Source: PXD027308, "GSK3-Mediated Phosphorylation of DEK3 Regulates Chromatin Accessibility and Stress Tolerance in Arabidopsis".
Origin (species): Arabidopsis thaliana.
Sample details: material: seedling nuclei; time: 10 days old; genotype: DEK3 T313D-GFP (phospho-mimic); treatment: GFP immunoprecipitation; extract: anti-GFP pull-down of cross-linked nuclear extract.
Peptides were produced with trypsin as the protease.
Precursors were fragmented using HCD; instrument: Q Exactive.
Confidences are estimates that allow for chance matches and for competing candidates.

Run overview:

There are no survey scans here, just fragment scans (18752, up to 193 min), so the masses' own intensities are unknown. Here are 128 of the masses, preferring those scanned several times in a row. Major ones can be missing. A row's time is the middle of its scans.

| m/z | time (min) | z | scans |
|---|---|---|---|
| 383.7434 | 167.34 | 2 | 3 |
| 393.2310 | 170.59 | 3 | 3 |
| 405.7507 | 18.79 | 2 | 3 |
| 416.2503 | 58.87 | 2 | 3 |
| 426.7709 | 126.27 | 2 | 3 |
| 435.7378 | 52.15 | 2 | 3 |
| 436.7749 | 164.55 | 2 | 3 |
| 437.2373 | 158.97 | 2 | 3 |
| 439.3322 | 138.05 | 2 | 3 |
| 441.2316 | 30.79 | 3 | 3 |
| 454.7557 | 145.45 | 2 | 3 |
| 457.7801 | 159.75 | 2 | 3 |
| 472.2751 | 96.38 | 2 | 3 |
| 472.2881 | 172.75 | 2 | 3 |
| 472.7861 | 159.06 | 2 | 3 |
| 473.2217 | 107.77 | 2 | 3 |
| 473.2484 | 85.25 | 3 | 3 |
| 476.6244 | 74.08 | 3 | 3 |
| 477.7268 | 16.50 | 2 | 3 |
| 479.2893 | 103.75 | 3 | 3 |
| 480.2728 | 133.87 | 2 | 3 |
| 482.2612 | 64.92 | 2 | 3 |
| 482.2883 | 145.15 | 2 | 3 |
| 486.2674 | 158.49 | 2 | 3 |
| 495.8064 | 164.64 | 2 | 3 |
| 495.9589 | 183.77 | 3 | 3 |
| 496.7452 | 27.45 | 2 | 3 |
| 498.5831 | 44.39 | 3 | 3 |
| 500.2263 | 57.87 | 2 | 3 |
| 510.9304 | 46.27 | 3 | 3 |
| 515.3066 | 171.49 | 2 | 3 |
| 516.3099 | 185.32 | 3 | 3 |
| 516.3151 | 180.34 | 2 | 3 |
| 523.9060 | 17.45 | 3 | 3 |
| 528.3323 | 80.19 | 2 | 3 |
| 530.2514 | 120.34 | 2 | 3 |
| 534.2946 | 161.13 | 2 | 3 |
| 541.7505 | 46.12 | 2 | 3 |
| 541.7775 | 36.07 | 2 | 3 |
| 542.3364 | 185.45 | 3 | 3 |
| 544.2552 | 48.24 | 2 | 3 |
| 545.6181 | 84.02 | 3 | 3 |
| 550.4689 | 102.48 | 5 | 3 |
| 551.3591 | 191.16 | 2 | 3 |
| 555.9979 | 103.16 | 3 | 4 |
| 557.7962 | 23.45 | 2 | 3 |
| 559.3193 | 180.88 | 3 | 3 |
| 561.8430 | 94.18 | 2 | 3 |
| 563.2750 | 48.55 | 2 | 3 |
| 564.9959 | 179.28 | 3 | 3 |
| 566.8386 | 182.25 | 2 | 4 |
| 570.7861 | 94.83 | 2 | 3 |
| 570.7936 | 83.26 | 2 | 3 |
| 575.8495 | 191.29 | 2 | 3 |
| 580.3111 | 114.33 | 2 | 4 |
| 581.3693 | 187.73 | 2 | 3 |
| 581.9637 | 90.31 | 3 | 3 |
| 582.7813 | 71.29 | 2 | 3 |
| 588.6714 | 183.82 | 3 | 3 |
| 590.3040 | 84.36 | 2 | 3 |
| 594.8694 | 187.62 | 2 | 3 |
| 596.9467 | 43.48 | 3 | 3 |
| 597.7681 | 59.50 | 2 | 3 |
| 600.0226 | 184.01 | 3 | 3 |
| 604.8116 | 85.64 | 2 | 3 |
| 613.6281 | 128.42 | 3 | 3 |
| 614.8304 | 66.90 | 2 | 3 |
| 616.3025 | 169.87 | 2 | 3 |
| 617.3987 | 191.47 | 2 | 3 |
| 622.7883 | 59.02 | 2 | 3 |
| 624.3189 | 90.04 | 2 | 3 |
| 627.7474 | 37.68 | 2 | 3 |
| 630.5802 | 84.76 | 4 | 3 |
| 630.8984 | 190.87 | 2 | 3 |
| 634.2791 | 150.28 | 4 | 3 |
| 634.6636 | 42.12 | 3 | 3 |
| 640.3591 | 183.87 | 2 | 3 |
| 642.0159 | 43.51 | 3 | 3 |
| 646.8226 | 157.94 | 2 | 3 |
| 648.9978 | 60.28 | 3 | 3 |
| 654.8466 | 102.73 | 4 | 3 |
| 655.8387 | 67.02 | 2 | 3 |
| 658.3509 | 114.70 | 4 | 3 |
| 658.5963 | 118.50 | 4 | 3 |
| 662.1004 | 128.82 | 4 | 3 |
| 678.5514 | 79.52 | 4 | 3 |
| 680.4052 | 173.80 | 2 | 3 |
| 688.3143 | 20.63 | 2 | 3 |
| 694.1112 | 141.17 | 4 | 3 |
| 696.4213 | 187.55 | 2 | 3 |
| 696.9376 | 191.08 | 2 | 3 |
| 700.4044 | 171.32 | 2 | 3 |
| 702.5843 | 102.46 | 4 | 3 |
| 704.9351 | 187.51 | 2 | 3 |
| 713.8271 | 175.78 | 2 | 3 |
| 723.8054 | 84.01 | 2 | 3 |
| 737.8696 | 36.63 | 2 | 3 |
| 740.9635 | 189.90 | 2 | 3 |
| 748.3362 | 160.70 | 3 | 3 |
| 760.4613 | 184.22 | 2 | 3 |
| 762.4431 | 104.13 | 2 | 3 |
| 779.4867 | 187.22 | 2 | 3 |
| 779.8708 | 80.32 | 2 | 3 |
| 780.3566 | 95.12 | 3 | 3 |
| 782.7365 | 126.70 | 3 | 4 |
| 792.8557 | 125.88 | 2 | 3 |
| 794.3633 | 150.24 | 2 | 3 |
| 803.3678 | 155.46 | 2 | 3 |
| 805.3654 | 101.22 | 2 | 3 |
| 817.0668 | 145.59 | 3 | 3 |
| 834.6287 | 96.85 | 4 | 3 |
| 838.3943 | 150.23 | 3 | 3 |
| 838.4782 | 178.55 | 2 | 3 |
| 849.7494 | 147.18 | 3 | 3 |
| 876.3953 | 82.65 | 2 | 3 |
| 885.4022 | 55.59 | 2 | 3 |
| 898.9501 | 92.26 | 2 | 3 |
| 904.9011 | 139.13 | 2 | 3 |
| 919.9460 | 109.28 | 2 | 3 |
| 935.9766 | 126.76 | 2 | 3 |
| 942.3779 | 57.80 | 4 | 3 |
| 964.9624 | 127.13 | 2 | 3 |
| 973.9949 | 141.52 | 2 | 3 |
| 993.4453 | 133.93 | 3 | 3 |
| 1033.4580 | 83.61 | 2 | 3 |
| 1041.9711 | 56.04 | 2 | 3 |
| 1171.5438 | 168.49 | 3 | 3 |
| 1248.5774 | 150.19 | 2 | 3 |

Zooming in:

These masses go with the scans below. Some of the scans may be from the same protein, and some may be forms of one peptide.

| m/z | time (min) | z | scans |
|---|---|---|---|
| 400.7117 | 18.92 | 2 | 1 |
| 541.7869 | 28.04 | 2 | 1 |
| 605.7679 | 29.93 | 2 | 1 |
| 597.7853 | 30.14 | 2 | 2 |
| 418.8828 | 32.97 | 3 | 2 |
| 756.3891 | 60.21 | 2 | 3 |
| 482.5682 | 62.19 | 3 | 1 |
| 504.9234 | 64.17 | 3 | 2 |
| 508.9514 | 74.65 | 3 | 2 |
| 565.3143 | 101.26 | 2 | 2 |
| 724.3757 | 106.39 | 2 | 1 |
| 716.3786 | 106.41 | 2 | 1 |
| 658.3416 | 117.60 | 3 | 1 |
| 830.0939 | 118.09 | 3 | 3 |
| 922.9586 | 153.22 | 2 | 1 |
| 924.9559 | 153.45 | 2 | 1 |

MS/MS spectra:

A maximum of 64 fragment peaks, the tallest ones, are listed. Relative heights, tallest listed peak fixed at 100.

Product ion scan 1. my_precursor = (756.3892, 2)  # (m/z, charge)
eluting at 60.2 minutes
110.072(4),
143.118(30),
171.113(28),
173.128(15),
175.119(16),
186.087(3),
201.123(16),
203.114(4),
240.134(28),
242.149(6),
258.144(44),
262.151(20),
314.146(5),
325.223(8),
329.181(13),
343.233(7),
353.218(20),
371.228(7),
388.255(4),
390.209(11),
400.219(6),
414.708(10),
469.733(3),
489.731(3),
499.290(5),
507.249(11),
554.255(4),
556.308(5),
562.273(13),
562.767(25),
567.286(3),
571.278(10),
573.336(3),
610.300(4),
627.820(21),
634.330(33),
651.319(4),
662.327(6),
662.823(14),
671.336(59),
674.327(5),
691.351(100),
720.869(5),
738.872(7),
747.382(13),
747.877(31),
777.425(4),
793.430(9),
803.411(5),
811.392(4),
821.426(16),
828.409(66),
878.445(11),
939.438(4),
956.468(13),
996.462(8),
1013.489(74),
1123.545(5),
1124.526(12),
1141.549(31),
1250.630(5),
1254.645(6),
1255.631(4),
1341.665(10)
Explained peaks: y6 = 691.35, y9 = 1013.49, y7 = 828.41, y12(2+) = 671.34, b3 = 258.14, y5 = 634.33, prec-NH3(2+) = 747.88, y10 = 1141.55, a2 = 143.12, b2 = 171.11, b3-H2O = 240.13, y10-NH3(2+) = 562.77, y11(2+) = 627.82, b4-H2O = 353.22, y2 = 262.15, y1 = 175.12, b8 = 821.43, internal-SL = 201.12, internal-SL-CO = 173.13, y12-NH3(2+) = 662.82, y8 = 956.47, prec-H2O(2+) = 747.38, y10-H2O(2+) = 562.27, internal-SLQ = 329.18, y10-NH3 = 1124.53, b9 = 878.45, y9(2+) = 507.25, y3 = 390.21, y12 = 1341.67, y7(2+) = 414.71, y10(2+) = 571.28, a8 = 793.43, y9-NH3 = 996.46, b4 = 371.23, a4 = 343.23, internal-LQ = 242.15, y12-H2O(2+) = 662.33, b5 = 499.29, y10-H2O = 1123.55, y13(2+) = 720.87, y6-NH3 = 674.33, b12 = 1250.63, internal-QGQ = 314.15, b8-H2O = 803.41, b6 = 556.31, imm(H) = 110.07, y8-NH3 = 939.44, y8-H2O(2+) = 469.73, internal-QG = 186.09
Top candidate: AVSLQGQHGPFQSR (99%)

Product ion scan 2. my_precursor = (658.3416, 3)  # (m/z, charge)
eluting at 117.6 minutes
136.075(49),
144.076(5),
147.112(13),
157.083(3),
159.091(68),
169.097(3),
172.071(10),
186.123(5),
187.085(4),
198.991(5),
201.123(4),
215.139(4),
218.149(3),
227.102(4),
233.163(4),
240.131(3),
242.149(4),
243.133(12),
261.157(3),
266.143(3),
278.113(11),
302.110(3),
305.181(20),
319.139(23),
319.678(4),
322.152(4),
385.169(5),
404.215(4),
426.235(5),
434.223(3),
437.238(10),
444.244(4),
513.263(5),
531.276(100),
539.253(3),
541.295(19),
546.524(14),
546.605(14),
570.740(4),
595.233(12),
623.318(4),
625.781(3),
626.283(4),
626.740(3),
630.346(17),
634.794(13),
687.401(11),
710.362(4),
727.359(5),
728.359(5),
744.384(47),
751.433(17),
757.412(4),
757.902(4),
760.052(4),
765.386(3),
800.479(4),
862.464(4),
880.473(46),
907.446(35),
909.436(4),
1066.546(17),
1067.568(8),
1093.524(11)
Explained peaks: y5 = 531.28, imm(W) = 159.09, imm(Y) = 136.08, y7 = 744.38, b8 = 880.47, y8 = 907.45, y3 = 305.18, b5 = 541.30, y6 = 630.35, b9 = 1066.55, b7 = 751.43, y1 = 147.11, internal-LE = 243.13, y9 = 1093.52, internal-YN = 278.11, internal-PPLE = 437.24, y5-H2O = 513.26, internal-PEGT = 385.17, b4-H2O = 426.24, y7-NH3 = 727.36, b6(2+) = 319.68, internal-LE-CO = 215.14, b4 = 444.24, internal-IS = 201.12, b8-H2O = 862.46, b2-NH3 = 227.10, internal-PPLEW = 623.32, y13(2+) = 765.39, y5(2+) = 266.14, y4 = 434.22
Top candidate: KDISPPLEWYNVPEGTK (99%)

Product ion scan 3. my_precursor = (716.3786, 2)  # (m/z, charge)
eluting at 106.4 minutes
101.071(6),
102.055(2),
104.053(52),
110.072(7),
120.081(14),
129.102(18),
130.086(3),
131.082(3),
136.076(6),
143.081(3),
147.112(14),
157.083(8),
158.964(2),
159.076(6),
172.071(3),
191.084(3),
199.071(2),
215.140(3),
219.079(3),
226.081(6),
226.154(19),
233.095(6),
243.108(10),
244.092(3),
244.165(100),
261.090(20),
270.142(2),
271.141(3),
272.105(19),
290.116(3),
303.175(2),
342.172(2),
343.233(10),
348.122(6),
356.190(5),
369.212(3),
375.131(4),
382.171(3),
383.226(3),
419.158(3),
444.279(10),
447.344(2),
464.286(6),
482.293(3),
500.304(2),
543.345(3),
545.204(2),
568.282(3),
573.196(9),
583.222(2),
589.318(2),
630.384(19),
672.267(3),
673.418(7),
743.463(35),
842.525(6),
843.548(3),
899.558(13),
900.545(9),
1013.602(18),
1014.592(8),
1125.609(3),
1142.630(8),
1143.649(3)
Explained peaks: y2 = 244.17, imm(M) = 104.05, y7 = 743.46, internal-ME = 261.09, y2-H2O = 226.15, y6 = 630.38, b3-H2O = 272.11, y10 = 1013.60, y1-H2O = 129.10, y1 = 147.11, y9 = 899.56, y4 = 444.28, y3 = 343.23, b6-NH3 = 573.20, y11 = 1142.63, y8 = 842.53, internal-SME = 348.12, internal-EN-H2O = 226.08, b2 = 159.08, internal-ME-CO = 233.10, internal-MEN = 375.13, internal-NGV = 271.14, b3 = 290.12, y5 = 543.35, y1-NH3 = 130.09, a2 = 131.08, internal-SM-CO = 191.08, internal-NG = 172.07, internal-SM = 219.08, y11-NH3 = 1125.61, b4 = 419.16, b7-NH3 = 672.27, internal-EN = 244.09, imm(E) = 102.06
Top candidate: ASMENGVLSVTVPK (99%)

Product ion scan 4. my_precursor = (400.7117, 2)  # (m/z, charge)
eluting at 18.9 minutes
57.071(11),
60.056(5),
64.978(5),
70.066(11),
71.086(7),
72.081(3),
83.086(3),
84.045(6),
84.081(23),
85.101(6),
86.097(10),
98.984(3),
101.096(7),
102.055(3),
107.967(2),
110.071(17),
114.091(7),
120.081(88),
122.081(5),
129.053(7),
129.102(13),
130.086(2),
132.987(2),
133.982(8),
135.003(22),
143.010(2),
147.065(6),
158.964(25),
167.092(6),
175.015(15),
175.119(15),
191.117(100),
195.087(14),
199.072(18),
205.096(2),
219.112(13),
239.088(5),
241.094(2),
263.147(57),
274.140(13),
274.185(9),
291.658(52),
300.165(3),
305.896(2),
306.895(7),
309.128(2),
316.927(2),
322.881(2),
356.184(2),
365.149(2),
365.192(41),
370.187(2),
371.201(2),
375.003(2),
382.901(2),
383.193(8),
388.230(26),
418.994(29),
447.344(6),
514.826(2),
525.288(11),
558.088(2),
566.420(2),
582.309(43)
Explained peaks: a2 = 191.12, imm(F) = 120.08, y4(2+) = 263.15, y5(2+) = 291.66, y5 = 582.31, y6(2+) = 365.19, y3 = 388.23, imm(H) = 110.07, y1 = 175.12, internal-GH = 195.09, b2 = 219.11, y4 = 525.29, y2 = 274.19, internal-GH-CO = 167.09, imm(V) = 72.08, internal-FG = 205.10, internal-GHN = 309.13, y3-NH3 = 371.20
Top candidate: AFGHNVR (98%)

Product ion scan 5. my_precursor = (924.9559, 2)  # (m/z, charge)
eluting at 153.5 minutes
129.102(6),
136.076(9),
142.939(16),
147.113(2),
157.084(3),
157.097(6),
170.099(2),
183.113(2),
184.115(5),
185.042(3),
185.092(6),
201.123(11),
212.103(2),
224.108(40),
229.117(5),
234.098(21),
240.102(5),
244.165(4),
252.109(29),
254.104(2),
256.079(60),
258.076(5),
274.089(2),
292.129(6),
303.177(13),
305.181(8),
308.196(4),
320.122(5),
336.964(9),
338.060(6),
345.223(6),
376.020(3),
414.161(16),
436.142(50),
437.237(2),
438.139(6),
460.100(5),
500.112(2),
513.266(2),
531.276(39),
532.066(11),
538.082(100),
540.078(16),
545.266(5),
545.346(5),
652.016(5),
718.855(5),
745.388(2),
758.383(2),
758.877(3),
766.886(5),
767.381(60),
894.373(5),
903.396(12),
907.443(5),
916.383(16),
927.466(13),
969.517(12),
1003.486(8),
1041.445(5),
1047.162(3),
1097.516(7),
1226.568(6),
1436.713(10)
Against scan 2, this peptide measures about 124.11 Da lighter. The peaks in common include scan 2's y1, y3, y5 and y8.
Explained peaks: y13(2+) = 767.38, y5 = 531.28, a2 = 201.12, y12 = 1436.71, imm(Y) = 136.08, y3 = 305.18, y9 = 1097.52, y1-H2O = 129.10, y10 = 1226.57, y12(2+) = 718.86, y8 = 907.44, b2 = 229.12, internal-PPL = 308.20, y5-H2O = 513.27, y13-H2O(2+) = 758.38, internal-PPLE = 437.24, y1 = 147.11
Top candidate: DISPPLEW(kyn)YNVPEGTK (90%)

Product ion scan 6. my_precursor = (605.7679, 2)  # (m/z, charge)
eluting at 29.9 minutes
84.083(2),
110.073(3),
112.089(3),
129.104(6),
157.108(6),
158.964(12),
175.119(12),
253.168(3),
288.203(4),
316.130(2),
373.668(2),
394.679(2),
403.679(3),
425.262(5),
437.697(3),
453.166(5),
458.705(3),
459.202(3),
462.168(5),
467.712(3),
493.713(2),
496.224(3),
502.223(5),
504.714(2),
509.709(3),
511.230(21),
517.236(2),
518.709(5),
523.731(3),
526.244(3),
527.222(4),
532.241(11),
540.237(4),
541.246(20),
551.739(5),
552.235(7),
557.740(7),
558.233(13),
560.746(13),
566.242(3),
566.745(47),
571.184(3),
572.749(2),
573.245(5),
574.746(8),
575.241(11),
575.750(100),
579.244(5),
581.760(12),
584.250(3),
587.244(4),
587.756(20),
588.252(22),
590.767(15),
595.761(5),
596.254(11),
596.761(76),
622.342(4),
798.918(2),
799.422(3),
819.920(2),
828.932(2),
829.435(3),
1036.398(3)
Explained peaks: no assignments
Top candidate: unidentified

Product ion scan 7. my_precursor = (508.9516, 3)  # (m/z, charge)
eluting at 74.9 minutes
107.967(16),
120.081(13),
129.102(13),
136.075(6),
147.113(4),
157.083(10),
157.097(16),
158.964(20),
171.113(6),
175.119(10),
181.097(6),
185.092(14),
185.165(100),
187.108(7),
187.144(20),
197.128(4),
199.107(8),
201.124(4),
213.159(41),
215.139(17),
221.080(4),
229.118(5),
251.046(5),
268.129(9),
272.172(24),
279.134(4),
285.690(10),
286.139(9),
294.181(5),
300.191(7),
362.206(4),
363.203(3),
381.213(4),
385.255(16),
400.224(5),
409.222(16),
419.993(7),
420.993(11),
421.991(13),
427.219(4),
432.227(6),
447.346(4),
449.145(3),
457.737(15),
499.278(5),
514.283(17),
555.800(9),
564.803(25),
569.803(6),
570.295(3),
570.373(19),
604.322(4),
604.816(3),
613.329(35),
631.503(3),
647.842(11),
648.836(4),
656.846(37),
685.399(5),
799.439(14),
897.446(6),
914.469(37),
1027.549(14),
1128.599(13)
Explained peaks: a2 = 185.17, b2 = 213.16, y12(2+) = 656.85, y8 = 914.47, y11(2+) = 613.33, y10(2+) = 564.80, y2 = 272.17, internal-TI-CO = 187.14, y5 = 570.37, internal-TI = 215.14, y9(2+) = 514.28, internal-SP-CO = 157.10, y3 = 385.26, y11(3+) = 409.22, y8(2+) = 457.74, internal-SP = 185.09, y7 = 799.44, y9 = 1027.55, y10 = 1128.60, y12-H2O(2+) = 647.84, y1 = 175.12, y5(2+) = 285.69, internal-SPT-H2O = 268.13, internal-SPT = 286.14, y10-H2O(2+) = 555.80, internal-PT = 199.11, b3 = 300.19, internal-VS = 187.11, internal-PT-CO = 171.11, y8-NH3 = 897.45, internal-PT-H2O = 181.10, y7(2+) = 400.22, y6 = 685.40, internal-ID = 229.12, internal-ID-CO = 201.12, internal-PTID = 427.22, internal-TI-H2O = 197.13, y11-H2O(2+) = 604.32, y11-NH3(2+) = 604.82
Top candidate: LVSPTIDNDGKLPR (99%)

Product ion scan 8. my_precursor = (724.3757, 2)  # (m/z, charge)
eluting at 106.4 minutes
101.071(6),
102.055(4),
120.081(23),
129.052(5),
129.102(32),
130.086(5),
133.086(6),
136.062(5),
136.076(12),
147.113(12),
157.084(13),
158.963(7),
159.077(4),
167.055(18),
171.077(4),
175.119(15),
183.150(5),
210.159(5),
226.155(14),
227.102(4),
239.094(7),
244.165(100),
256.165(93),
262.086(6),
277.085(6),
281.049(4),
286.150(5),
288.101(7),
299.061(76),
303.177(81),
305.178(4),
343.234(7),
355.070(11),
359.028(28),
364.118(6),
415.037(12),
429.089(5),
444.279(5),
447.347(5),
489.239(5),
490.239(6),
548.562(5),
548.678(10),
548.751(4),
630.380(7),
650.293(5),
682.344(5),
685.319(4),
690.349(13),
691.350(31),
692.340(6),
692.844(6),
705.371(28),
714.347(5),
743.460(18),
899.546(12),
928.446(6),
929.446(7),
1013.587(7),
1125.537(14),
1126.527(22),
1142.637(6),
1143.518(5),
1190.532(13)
Against scan 3, this peptide measures about 15.99 Da heavier. Recurring here: that scan's y2, y3, y4, y6, y7, y9, y10 and y11.
Explained peaks: y2 = 244.17, y1-H2O = 129.10, y7 = 743.46, y2-H2O = 226.16, y1 = 147.11, y9 = 899.55, y10 = 1013.59, y6 = 630.38, b3-H2O = 288.10, y3 = 343.23, internal-SM(ox)E = 364.12, y11 = 1142.64, y4 = 444.28, y1-NH3 = 130.09, imm(E) = 102.06, b2 = 159.08
Top candidate: ASM(ox)ENGVLSVTVPK (99%)

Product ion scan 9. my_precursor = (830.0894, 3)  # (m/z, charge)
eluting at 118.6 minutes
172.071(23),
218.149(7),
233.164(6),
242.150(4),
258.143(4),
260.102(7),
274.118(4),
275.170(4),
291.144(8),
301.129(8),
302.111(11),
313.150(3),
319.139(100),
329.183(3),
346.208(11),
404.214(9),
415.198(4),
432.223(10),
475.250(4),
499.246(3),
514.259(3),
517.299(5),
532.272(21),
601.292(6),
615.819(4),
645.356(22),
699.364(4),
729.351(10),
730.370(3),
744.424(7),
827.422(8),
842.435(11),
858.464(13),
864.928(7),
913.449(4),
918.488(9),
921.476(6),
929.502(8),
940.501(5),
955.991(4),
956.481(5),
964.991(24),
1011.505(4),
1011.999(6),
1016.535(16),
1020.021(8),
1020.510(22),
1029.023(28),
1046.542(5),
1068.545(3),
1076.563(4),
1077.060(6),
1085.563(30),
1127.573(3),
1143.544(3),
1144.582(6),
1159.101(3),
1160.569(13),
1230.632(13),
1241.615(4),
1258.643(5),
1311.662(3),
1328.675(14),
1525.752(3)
Explained peaks: no assignments
Top candidate: unidentified

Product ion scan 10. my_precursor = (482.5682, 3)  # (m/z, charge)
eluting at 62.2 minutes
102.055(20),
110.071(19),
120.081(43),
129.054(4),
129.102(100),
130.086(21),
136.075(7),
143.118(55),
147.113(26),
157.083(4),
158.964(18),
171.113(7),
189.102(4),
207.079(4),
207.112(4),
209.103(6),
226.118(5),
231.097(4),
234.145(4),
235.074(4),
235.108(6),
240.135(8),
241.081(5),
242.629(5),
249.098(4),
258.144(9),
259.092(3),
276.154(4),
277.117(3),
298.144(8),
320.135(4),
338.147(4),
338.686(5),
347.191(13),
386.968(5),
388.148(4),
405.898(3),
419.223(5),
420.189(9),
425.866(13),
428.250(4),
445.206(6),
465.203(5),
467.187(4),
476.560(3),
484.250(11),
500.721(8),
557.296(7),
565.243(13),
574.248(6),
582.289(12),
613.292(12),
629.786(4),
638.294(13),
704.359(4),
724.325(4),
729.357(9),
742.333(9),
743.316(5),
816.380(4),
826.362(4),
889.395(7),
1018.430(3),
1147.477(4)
Explained peaks: y1-H2O = 129.10, a2 = 143.12, imm(F) = 120.08, y1 = 147.11, y1-NH3 = 130.09, imm(E) = 102.06, imm(H) = 110.07, y3 = 347.19, y9-H2O(2+) = 565.24, y10(2+) = 638.29, y10(3+) = 425.87, y5 = 613.29, y4 = 484.25, y6 = 742.33, y2-H2O = 258.14, y8-H2O(2+) = 500.72, y5-H2O(2+) = 298.14, y7 = 889.40, b5 = 557.30, b2 = 171.11, internal-HA = 209.10, y9(2+) = 574.25, y7(2+) = 445.21, internal-EE-H2O = 241.08, y4(2+) = 242.63, y9 = 1147.48, y2 = 276.15, internal-EHA = 338.15, b4 = 428.25, internal-EE-CO = 231.10, internal-EHA-H2O = 320.14, y10-NH3(2+) = 629.79, y6-H2O = 724.33, internal-EEHA = 467.19, b7-NH3 = 816.38, b6 = 704.36, internal-EE = 259.09, internal-EF = 277.12, prec-H2O(3+) = 476.56
Top candidate: GLKEEFEEHAEK (99%)

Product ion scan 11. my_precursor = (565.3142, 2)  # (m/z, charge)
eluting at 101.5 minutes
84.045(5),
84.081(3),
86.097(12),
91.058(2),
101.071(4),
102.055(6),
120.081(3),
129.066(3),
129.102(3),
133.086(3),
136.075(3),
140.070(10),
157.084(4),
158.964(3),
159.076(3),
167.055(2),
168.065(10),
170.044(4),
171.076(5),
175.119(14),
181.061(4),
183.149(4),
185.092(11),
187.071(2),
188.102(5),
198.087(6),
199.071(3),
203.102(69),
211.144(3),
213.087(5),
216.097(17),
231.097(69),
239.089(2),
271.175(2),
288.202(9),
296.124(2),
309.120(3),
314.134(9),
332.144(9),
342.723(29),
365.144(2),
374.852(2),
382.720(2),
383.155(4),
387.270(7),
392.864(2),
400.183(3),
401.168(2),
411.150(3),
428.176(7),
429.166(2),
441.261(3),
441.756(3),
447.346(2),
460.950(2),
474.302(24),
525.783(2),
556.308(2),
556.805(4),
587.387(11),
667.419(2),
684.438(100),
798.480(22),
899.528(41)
Explained peaks: y6 = 684.44, a2 = 203.10, b2 = 231.10, y8 = 899.53, y6(2+) = 342.72, y4 = 474.30, y7 = 798.48, internal-TN = 216.10, y1 = 175.12, imm(L/I) = 86.10, y5 = 587.39, y2 = 288.20, b3-H2O = 314.13, b3 = 332.14, b4-H2O = 428.18, y3 = 387.27, internal-TN-H2O = 198.09, imm(E) = 102.06, b2-H2O = 213.09, imm(E-H2O) = 84.05, internal-TN-CO = 188.10, internal-PL-CO = 183.15, prec-NH3(2+) = 556.81, internal-PL = 211.14, y8-H2O(2+) = 441.26, y8-NH3(2+) = 441.76, prec-H2O(2+) = 556.31, y2-NH3 = 271.18
Top candidate: TETNPLSVLR (99%)

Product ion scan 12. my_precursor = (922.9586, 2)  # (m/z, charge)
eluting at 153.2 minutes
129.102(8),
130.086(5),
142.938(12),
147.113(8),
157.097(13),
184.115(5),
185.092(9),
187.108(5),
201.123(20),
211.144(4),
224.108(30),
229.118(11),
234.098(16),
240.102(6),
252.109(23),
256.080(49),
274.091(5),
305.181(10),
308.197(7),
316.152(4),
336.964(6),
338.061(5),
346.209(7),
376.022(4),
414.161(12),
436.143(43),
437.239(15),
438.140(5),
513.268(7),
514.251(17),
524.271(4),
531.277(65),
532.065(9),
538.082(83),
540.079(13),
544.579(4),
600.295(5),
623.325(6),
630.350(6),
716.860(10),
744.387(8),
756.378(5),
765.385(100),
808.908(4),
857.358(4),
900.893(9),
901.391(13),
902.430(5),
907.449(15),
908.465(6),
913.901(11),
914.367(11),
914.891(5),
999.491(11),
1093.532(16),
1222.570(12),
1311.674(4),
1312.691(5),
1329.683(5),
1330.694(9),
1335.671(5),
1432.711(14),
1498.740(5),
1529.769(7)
Compared with scan 5, the neutral mass is about 3.99 Da lighter. Shared peaks include scan 5's b2, y1, y3, y5 and y8. Shifted by that mass, divided by the ion's charge: scan 5's y9 to 1093.53, y10 to 1222.57, y12 to 1432.71, y12(2+) to 716.86, y13(2+) to 765.39.
Explained peaks: y13(2+) = 765.39, y5 = 531.28, a2 = 201.12, y5-NH3 = 514.25, y9 = 1093.53, internal-PPLE = 437.24, y8 = 907.45, y12 = 1432.71, internal-SP-CO = 157.10, y10 = 1222.57, b2 = 229.12, y3 = 305.18, y12(2+) = 716.86, internal-SP = 185.09, y1 = 147.11, y7 = 744.39, y1-H2O = 129.10, internal-PPL = 308.20, y5-H2O = 513.27, y13 = 1529.77, y6 = 630.35, y13-H2O(2+) = 756.38, y11 = 1335.67, y1-NH3 = 130.09, b3 = 316.15, internal-PL = 211.14, y14(2+) = 808.91
Top candidate: DISPPLEWYNVPEGTK (99%)

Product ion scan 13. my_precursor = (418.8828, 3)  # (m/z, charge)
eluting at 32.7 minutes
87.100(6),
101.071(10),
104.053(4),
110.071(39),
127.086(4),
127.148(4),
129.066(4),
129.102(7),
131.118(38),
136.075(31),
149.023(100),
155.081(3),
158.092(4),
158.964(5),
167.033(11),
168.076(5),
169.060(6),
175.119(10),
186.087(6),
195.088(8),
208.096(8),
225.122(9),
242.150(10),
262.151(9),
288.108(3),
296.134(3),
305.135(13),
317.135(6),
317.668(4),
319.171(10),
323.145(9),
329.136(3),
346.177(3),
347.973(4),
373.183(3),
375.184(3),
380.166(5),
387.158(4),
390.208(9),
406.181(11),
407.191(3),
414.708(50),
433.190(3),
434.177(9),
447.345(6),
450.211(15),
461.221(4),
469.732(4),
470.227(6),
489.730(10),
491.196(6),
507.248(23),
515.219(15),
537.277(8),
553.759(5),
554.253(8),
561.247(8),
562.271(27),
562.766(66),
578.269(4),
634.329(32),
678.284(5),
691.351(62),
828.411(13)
Against scan 1, this peptide measures about 257.14 Da lighter. Recurring here: that scan's y1, y2, y3, y5, y6, y7, y7(2+) and y9(2+). Moved by the same mass: that scan's b5 to 242.15 (b2 here).
Explained peaks: y10-NH3(2+) = 562.77, y6 = 691.35, y7(2+) = 414.71, imm(H) = 110.07, y5 = 634.33, y10-H2O(2+) = 562.27, y9(2+) = 507.25, y7 = 828.41, b2 = 242.15, y1 = 175.12, imm(Q) = 101.07, y3 = 390.21, b2-NH3 = 225.12, internal-GQH = 323.15, y2 = 262.15, y4 = 537.28, internal-HG = 195.09, internal-QG = 186.09, y8-NH3(2+) = 470.23, internal-GQHG = 380.17, y1-NH3 = 158.09, y5(2+) = 317.67, y8-H2O(2+) = 469.73, internal-GP-CO = 127.09, y6(2+) = 346.18, y3-NH3 = 373.18, internal-GP = 155.08
Top candidate: LQGQHGPFQSR (99%)

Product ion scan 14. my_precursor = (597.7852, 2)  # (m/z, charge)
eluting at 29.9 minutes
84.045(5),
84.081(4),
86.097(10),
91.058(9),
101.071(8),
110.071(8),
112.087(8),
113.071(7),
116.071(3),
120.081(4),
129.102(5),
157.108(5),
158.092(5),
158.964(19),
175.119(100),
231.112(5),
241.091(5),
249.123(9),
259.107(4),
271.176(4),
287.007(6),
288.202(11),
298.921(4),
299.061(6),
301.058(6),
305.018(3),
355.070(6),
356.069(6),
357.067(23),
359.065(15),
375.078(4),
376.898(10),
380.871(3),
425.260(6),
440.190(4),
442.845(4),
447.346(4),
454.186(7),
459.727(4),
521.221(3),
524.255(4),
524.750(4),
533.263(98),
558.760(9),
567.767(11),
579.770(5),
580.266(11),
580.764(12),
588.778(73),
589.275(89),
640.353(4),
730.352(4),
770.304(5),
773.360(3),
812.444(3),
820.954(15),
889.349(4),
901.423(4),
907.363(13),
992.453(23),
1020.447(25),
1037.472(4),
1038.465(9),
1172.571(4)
Explained peaks: no assignments
Top candidate: no confident match

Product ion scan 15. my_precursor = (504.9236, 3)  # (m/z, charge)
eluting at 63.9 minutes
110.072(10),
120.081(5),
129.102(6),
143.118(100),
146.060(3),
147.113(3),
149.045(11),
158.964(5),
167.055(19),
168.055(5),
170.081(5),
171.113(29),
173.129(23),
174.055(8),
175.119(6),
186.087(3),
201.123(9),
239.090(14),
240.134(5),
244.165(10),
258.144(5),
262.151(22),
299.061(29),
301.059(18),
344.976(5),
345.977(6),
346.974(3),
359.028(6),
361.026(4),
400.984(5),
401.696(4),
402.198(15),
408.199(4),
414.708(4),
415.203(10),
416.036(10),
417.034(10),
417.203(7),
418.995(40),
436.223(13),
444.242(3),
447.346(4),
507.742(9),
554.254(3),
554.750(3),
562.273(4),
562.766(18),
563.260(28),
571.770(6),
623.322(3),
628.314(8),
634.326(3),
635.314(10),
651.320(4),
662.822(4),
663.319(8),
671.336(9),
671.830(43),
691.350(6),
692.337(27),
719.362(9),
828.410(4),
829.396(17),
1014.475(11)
Against scan 1, the neutral mass is about 0.99 Da heavier. Shared peaks include that scan's b2, b3, y1 and y2. Moved by the same mass, divided by the ion's charge: that scan's y5 to 635.31, y6 to 692.34, y7 to 829.40, y7(2+) to 415.20, y9 to 1014.48.
Explained peaks: a2 = 143.12, y12(2+) = 671.83, b2 = 171.11, y10-NH3(2+) = 563.26, y6 = 692.34, internal-SL-CO = 173.13, y2 = 262.15, y10-H2O(2+) = 562.77, y7 = 829.40, y9 = 1014.48, y5 = 635.31, y7(2+) = 415.20, imm(H) = 110.07, y9(2+) = 507.74, internal-SL = 201.12, y11(2+) = 628.31, y12-NH3(2+) = 663.32, y1 = 175.12, y10(2+) = 571.77, b3 = 258.14, imm(F) = 120.08, b3-H2O = 240.13, y12-H2O(2+) = 662.82, internal-QG = 186.09
Top candidate: AVSLQGQHGPFQ(deam)SR (95%)

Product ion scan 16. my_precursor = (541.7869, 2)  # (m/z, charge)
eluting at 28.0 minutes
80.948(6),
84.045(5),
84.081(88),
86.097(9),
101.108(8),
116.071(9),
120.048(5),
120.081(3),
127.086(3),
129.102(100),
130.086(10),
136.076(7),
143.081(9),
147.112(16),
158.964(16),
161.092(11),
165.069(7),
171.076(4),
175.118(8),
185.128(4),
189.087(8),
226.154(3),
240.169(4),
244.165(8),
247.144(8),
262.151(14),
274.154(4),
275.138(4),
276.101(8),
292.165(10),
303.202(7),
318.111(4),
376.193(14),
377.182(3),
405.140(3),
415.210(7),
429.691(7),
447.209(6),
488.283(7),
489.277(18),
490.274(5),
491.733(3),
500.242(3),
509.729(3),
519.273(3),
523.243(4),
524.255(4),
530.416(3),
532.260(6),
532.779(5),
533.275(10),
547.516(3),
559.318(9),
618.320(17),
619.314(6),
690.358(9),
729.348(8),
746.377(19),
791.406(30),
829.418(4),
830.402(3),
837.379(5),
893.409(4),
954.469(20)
Explained peaks: y1-H2O = 129.10, imm(K-NH3) = 84.08, y8 = 791.41, y9 = 954.47, y1 = 147.11, prec-NH3(2+) = 533.28, y1-NH3 = 130.09, b2 = 292.17, y6 = 559.32, y7 = 690.36, a1 = 101.11, imm(Y) = 136.08, y5 = 488.28, y3 = 303.20, imm(Q-NH3) = 84.05, prec-H2O(2+) = 532.78, b2-H2O = 274.15, b2-NH3 = 275.14, b4 = 524.26
Top candidate: KYTMAGQGVK (99%)
Further peaks fit a co-eluting peptide: STM(ox)QELNSR/2 at m/z 541.25, with y1 = 175.12, b2 = 189.09, y2 = 262.15, y3 = 376.19, y4 = 489.28, y5 = 618.32, y6 = 746.38, y7 = 893.41

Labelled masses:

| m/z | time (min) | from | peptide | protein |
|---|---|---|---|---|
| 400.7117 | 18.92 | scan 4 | AFGHNVR | non-specific serine/threonine protein kinase (A0A7G2DRX0) |
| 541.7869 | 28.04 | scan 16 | KYTMAGQGVK | PEBP (Phosphatidylethanolamine-binding protein) family protein (Q9M042) |
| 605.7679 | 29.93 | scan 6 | unknown | - |
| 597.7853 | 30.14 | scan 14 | unknown | - |
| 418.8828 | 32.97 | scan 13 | LQGQHGPFQSR | AT2S3 (or a close relative) |
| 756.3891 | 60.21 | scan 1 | AVSLQGQHGPFQSR | AT2S3 (or a close relative) |
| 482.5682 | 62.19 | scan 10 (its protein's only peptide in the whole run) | GLKEEFEEHAEK | ACBP6 (rests on one peptide) |
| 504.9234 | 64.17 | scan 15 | AVSLQGQHGPFQ(deam)SR | AT2S3 (or a close relative) |
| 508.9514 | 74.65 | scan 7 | LVSPTIDNDGKLPR | PEBP (Phosphatidylethanolamine-binding protein) family protein (Q9M042) |
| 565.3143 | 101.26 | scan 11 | TETNPLSVLR | rps7-A |
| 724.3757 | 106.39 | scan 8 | ASM(ox)ENGVLSVTVPK | HSP17.4A (or a close relative) |
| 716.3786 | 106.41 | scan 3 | ASMENGVLSVTVPK | HSP17.4A (or a close relative) |
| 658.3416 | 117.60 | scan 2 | KDISPPLEWYNVPEGTK | PEBP (Phosphatidylethanolamine-binding protein) family protein (Q9M042) |
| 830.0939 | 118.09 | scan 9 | unknown | - |
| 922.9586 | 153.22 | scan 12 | DISPPLEWYNVPEGTK | PEBP (Phosphatidylethanolamine-binding protein) family protein (Q9M042) |
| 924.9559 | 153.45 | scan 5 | DISPPLEW(kyn)YNVPEGTK | PEBP (Phosphatidylethanolamine-binding protein) family protein (Q9M042) |

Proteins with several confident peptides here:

- Scans 1, 13 and 15: 2 peptides of 2S seed storage protein 3 (AT2S3, P15459). These scans cover residues 117-130 of its 164 residues. Each could also come from a close relative.
- Scans 2, 5, 7, 12 and 16: 4 peptides of PEBP (Phosphatidylethanolamine-binding protein) family protein (At5g01300, Q9M042). These scans cover residues 8-48 of its 162 residues.